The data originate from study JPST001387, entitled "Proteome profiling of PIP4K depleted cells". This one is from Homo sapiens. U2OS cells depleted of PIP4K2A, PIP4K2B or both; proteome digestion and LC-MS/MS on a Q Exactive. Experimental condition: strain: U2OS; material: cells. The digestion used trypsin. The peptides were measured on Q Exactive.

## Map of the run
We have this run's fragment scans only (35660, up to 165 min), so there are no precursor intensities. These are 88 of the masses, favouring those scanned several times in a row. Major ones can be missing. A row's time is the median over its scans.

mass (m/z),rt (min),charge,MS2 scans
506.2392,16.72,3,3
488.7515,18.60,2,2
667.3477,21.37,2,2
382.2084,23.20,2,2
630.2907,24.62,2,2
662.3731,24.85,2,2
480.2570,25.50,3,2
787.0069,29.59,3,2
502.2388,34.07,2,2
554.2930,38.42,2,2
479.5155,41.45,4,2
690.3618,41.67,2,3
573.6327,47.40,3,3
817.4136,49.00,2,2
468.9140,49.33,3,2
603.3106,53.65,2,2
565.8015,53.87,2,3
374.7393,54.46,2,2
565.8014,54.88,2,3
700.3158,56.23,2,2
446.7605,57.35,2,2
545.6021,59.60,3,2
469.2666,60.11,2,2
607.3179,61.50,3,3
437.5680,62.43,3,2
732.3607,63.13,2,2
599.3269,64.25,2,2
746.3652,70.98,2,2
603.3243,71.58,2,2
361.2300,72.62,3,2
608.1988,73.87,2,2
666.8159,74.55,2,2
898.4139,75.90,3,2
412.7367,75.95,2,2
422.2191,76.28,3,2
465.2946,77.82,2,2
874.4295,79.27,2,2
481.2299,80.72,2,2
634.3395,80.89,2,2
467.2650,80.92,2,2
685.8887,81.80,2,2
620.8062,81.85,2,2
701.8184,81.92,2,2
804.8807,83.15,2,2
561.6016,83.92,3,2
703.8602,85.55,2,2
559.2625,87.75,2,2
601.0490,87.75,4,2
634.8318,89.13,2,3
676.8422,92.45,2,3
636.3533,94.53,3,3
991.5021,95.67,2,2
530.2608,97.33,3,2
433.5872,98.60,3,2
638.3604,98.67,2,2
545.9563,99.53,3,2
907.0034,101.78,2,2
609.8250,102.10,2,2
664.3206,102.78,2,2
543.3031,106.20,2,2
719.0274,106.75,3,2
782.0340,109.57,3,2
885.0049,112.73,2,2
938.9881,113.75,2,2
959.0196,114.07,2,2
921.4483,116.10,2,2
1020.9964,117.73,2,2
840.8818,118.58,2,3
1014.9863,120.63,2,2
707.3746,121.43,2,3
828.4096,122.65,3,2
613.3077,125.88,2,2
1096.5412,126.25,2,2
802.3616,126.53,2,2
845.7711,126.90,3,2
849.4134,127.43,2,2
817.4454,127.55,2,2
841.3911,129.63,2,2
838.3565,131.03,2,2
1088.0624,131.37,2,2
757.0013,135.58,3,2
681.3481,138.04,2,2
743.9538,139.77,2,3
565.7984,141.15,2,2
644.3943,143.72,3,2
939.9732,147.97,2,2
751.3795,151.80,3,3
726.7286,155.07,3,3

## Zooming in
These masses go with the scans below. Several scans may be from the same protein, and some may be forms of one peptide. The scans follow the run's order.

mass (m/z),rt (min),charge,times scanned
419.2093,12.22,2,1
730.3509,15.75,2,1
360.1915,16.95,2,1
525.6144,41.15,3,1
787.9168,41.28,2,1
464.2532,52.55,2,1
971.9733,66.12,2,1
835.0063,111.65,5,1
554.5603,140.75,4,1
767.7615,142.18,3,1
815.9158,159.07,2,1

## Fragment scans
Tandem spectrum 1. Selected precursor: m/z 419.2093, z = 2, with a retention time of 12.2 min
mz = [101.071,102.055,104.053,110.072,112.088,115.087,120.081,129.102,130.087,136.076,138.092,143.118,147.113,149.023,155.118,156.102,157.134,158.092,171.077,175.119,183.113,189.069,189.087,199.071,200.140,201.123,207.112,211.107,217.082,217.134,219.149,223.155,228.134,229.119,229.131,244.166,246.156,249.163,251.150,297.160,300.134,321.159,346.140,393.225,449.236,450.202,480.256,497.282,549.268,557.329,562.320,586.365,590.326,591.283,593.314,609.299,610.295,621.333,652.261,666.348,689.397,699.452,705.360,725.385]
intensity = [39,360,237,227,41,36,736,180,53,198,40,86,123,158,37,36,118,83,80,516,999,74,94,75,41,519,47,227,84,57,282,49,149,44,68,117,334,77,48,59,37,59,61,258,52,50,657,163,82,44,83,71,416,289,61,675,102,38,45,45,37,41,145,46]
Identified fragments: [(175.12, "y1"), (246.16, "y2"), (393.23, "y3"), (480.26, "y4"), (609.30, "y5"), (229.12, "b2"), (158.09, "y1-NH3"), (229.13, "y2-NH3"), (591.28, "y5-H2O"), (211.11, "b2-H2O"), (102.06, "a1"), (201.12, "a2"), (189.09, "int. ES-CO"), (199.07, "int. ES-H2O"), (217.08, "int. ES"), (112.09, "immonium R-NH3"), (120.08, "immonium F")]
Putative IDs:
#1 EVESFAR [0.99]
Source protein: Probable glutathione peroxidase 8 (GPX8, Q8TED1)

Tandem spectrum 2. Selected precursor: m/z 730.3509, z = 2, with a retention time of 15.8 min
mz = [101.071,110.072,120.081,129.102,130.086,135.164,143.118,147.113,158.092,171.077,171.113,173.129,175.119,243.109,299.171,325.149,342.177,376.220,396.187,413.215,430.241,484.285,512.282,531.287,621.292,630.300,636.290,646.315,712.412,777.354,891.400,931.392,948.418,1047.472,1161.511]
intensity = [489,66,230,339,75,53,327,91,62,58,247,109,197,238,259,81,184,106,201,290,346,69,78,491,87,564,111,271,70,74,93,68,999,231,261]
Identified fragments: [(175.12, "y1"), (430.24, "y4"), (531.29, "y5"), (646.32, "y6"), (777.35, "y7"), (891.40, "y8"), (948.42, "y9"), (171.11, "b2"), (299.17, "b3"), (413.22, "b4"), (512.28, "b5"), (158.09, "y1-NH3"), (931.39, "y9-NH3"), (636.29, "y12-H2O 2+"), (396.19, "b4-NH3"), (143.12, "a2"), (484.29, "a5"), (243.11, "int. QN"), (342.18, "int. VQN"), (101.07, "immonium Q")]
Putative IDs:
#1 AVQNVGNMDTPASR [0.99]
Source protein: Ras GTPase-activating protein 4 (RASA4, O43374) (or a close relative)

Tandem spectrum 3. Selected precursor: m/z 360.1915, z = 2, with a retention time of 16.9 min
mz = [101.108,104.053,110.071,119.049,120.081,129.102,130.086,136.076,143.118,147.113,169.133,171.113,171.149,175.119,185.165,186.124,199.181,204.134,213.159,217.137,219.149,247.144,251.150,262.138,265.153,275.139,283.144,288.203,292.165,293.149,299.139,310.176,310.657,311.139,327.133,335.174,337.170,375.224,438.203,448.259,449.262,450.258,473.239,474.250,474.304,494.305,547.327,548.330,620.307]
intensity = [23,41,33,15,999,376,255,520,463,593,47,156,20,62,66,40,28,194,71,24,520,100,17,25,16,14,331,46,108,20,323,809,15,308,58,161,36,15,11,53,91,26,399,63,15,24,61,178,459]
Identified fragments: [(147.11, "y1"), (335.17, "y3"), (620.31, "y6"), (310.66, "y6 2+"), (130.09, "y1-NH3"), (129.10, "a2"), (101.11, "immonium K"), (104.05, "immonium M")]
Putative IDs:
#1 VGIDGMK [0.60]
Source protein: FYVE, RhoGEF and PH domain-containing protein 4 (FGD4, Q96M96), if the peptide is right

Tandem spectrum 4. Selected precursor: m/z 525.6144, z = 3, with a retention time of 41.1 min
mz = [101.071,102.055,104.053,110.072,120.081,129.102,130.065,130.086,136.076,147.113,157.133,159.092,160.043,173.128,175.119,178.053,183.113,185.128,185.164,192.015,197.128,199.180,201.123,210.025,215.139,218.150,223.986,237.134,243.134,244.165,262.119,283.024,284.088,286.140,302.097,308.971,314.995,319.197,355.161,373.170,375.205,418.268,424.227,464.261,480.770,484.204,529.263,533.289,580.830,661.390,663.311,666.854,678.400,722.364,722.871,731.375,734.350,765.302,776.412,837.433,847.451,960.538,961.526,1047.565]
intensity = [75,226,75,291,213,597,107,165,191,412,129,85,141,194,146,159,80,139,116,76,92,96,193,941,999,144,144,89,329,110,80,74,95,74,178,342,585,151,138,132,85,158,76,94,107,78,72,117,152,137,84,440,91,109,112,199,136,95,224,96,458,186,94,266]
Identified fragments: [(147.11, "y1"), (218.15, "y2"), (319.20, "y3"), (418.27, "y4"), (533.29, "y5"), (661.39, "y6"), (776.41, "y7"), (847.45, "y8"), (424.23, "y8 2+"), (960.54, "y9"), (480.77, "y9 2+"), (1047.57, "y10"), (580.83, "y11 2+"), (666.85, "y13 2+"), (731.38, "y14 2+"), (243.13, "b2"), (129.10, "y1-H2O"), (130.09, "y1-NH3"), (201.12, "y2-NH3"), (722.36, "y14-H2O 2+"), (215.14, "a2"), (157.13, "int. LA-CO"), (185.13, "int. LA"), (284.09, "int. EGD-H2O"), (286.14, "int. GDL"), (302.10, "int. EGD"), (373.17, "int. GDLS"), (102.06, "immonium E"), (722.87, "y14-H2O 2+ M+1")]
Putative IDs:
#1 LEGDLSLADKDVTAK [0.99]
Source protein: Protein AHNAK2 (AHNAK2, Q8IVF2)

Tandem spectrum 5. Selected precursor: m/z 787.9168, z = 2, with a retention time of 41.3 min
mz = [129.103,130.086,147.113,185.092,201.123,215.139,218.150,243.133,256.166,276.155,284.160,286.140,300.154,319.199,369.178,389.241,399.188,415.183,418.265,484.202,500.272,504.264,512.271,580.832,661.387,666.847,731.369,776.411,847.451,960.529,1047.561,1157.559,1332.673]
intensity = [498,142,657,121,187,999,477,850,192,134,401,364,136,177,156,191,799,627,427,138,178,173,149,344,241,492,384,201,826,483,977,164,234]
The same neutral mass as scan 4, in a different charge state and at about the same time. Recurring here: scan 4's y6, y7, y8, y9, y10, y11 2+, y13 2+ and y14 2+.
Identified fragments: [(147.11, "y1"), (218.15, "y2"), (319.20, "y3"), (418.27, "y4"), (661.39, "y6"), (776.41, "y7"), (847.45, "y8"), (960.53, "y9"), (1047.56, "y10"), (580.83, "y11 2+"), (666.85, "y13 2+"), (731.37, "y14 2+"), (243.13, "b2"), (300.15, "b3"), (415.18, "b4"), (1157.56, "b11"), (129.10, "y1-H2O"), (130.09, "y1-NH3"), (201.12, "y2-NH3"), (215.14, "a2"), (286.14, "int. GDL")]
Putative IDs:
#1 LEGDLSLADKDVTAK [0.99]
Source protein: Protein AHNAK2 (AHNAK2, Q8IVF2)

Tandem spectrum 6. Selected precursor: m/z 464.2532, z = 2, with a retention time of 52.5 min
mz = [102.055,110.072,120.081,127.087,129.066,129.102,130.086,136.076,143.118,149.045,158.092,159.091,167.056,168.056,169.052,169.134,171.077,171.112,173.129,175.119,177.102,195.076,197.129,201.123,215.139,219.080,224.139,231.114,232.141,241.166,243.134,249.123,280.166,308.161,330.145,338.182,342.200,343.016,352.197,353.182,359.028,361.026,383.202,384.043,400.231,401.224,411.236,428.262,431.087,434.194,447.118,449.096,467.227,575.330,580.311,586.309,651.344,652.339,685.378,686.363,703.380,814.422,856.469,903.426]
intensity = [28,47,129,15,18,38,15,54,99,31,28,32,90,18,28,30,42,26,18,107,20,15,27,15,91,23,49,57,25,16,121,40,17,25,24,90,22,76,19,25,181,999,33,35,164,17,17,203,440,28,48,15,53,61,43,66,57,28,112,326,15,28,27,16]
Identified fragments: [(175.12, "y1"), (400.23, "y4"), (586.31, "y5"), (685.38, "y6"), (814.42, "y7"), (243.13, "b2"), (342.20, "b3"), (158.09, "y1-NH3"), (383.20, "y4-NH3"), (215.14, "a2"), (102.06, "immonium E"), (159.09, "immonium W")]
Putative IDs:
#1 LEVWPGAR [0.90]
Source protein: Ras GTPase-activating protein 4 (RASA4, O43374) (or a close relative)

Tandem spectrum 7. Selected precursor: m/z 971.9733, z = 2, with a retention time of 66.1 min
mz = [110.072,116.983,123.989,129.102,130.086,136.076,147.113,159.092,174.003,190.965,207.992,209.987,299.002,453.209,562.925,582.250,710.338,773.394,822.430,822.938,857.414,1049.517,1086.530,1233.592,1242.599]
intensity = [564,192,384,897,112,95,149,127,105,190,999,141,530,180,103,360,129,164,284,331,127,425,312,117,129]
Identified fragments: [(147.11, "y1"), (1086.53, "y10"), (1233.59, "y11"), (453.21, "b4"), (582.25, "b5"), (857.41, "b7"), (129.10, "y1-H2O"), (130.09, "y1-NH3"), (110.07, "immonium H")]
Putative IDs:
#1 DSLHEKFPDAGEDELLK [0.90]
Source protein: Ras GTPase-activating-like protein IQGAP1 (IQGAP1, P46940)

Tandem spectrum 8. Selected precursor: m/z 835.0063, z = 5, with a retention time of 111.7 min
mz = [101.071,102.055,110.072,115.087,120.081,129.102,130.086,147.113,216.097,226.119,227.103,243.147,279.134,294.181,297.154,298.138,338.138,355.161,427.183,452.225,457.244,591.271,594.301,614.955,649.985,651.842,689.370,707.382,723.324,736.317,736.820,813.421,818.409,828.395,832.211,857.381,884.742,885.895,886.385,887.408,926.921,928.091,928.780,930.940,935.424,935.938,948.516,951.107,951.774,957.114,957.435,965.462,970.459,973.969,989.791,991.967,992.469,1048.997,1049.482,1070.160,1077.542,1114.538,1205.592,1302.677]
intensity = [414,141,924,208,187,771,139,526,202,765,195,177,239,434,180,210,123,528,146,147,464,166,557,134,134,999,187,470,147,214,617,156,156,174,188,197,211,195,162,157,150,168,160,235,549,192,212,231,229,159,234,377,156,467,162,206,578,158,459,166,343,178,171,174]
Identified fragments: [(147.11, "y1"), (294.18, "y2"), (457.24, "y3"), (594.30, "y4"), (707.38, "y5"), (948.52, "y7"), (1302.68, "y10"), (651.84, "y10 2+"), (973.97, "y16 2+"), (216.10, "b2"), (452.23, "b4"), (736.32, "b12 2+"), (857.38, "b14 2+"), (885.90, "b15 2+"), (935.42, "b16 2+"), (991.97, "b17 2+"), (1049.00, "b18 2+"), (928.09, "b24 3+"), (957.11, "b25 3+"), (129.10, "y1-H2O"), (130.09, "y1-NH3"), (818.41, "y6-NH3"), (965.46, "y16-NH3 2+"), (297.15, "b3-H2O"), (298.14, "b3-NH3"), (926.92, "b16-NH3 2+"), (226.12, "int. PQ"), (227.10, "int. PE"), (355.16, "int. PQE"), (427.18, "int. PEAE"), (101.07, "immonium Q"), (102.06, "immonium E"), (110.07, "immonium H"), (120.08, "immonium F")]
Putative IDs:
#1 NTVHDQEHIMEHLEGVINKPEAEMSPQELQLHYFK [0.99]
Source protein: Multiple coagulation factor deficiency protein 2 (MCFD2, Q8NI22)

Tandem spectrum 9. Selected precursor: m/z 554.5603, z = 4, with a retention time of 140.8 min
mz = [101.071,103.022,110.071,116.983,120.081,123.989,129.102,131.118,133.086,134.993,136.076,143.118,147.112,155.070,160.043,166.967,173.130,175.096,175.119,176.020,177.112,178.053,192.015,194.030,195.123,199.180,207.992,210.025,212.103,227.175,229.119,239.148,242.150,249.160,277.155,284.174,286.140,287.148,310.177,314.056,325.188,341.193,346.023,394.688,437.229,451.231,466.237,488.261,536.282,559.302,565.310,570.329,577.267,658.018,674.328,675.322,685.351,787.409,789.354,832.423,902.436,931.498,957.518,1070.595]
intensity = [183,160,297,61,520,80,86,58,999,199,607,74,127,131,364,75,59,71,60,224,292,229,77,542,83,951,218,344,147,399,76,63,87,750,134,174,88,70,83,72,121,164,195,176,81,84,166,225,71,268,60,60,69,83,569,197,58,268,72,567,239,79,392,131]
Identified fragments: [(147.11, "y1"), (284.17, "y2"), (341.19, "y3"), (488.26, "y4"), (559.30, "y5"), (674.33, "y6"), (787.41, "y7"), (957.52, "y9"), (1070.60, "y10"), (227.18, "b2"), (129.10, "y1-H2O"), (199.18, "a2"), (325.19, "int. PNI"), (101.07, "immonium Q"), (110.07, "immonium H"), (120.08, "immonium F")]
Putative IDs:
#1 LLQELSHPNIIGLLDAFGHK [0.99]
Source protein: Cyclin-dependent kinase 7 (CDK7, P50613)

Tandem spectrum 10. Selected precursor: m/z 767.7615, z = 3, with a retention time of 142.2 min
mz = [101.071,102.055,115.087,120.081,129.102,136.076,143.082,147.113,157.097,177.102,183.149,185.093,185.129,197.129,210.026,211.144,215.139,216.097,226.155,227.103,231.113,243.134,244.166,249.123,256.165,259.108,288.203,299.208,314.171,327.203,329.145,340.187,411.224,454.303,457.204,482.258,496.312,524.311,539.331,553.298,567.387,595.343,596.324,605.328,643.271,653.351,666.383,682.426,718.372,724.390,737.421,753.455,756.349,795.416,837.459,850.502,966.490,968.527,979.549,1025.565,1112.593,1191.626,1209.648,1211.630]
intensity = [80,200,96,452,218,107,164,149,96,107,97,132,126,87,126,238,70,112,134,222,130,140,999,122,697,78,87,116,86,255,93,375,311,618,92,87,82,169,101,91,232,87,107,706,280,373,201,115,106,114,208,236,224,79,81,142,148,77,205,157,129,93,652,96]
Identified fragments: [(147.11, "y1"), (244.17, "y2"), (454.30, "y4"), (567.39, "y5"), (753.46, "y7"), (1025.57, "y10"), (1112.59, "y11"), (1209.65, "y12"), (605.33, "y12 2+"), (143.08, "b2"), (256.17, "b3"), (327.20, "b4"), (553.30, "b6"), (666.38, "b7"), (737.42, "b8"), (850.50, "b9"), (979.55, "b10"), (129.10, "y1-H2O"), (226.16, "y2-H2O"), (596.32, "y12-H2O 2+"), (653.35, "y13-NH3 2+"), (115.09, "a2"), (299.21, "a4"), (157.10, "int. PS-CO"), (183.15, "int. IP-CO"), (185.09, "int. PS"), (185.13, "int. AL"), (211.14, "int. IP"), (215.14, "int. EL-CO"), (216.10, "int. SQ"), (227.10, "int. PE"), (243.13, "int. EL"), (314.17, "int. ELA"), (329.15, "int. PSGS"), (340.19, "int. PEL"), (411.22, "int. LAPE"), (457.20, "int. PSGSQ"), (524.31, "int. PELAL"), (101.07, "immonium Q"), (102.06, "immonium E")]
Putative IDs:
#1 AALAPELALEIPSGSQADIPLPK [0.99]
Source protein: Protein AHNAK2 (AHNAK2, Q8IVF2)

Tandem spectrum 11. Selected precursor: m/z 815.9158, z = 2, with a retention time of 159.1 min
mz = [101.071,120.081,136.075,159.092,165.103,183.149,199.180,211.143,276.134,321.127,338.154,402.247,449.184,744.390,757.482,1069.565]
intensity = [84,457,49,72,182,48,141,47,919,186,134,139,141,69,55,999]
Identified fragments: [(402.25, "y3"), (1069.57, "y9"), (321.13, "b2"), (449.18, "b3"), (183.15, "int. IP-CO"), (211.14, "int. IP"), (276.13, "int. FQ"), (101.07, "immonium Q"), (120.08, "immonium F")]
Putative IDs:
#1 [Acetyl]-MFQIPVENLDNIR [0.90]
Source protein: Activity-dependent neuroprotector homeobox protein 2 (ADNP2, Q6IQ32)

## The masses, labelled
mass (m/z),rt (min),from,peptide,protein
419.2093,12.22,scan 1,EVESFAR,GPX8
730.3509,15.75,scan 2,AVQNVGNMDTPASR,RASA4 (or a close relative)
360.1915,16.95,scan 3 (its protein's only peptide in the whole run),VGIDGMK (uncertain),"FGD4, if the peptide is right (rests on one peptide)"
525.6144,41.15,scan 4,LEGDLSLADKDVTAK,AHNAK2
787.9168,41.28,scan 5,LEGDLSLADKDVTAK,AHNAK2
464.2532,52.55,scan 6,LEVWPGAR,RASA4 (or a close relative)
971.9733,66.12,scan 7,DSLHEKFPDAGEDELLK,IQGAP1
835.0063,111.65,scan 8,NTVHDQEHIMEHLEGVINKPEAEMSPQELQLHYFK,MCFD2
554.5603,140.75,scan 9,LLQELSHPNIIGLLDAFGHK,CDK7
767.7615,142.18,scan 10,AALAPELALEIPSGSQADIPLPK,AHNAK2
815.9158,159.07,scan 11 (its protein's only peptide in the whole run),[Acetyl]-MFQIPVENLDNIR,ADNP2 (rests on one peptide)

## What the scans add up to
- Scans 2 and 6: 2 peptides of Ras GTPase-activating protein 4 (RASA4, O43374). These scans cover residues 124-131 and 506-519 of its 803 residues. Each could also come from a close relative.
- Scans 4, 5 and 10: 2 peptides of Protein AHNAK2 (AHNAK2, Q8IVF2). These scans cover residues 980-994 and 4802-4824 of its 5795 residues.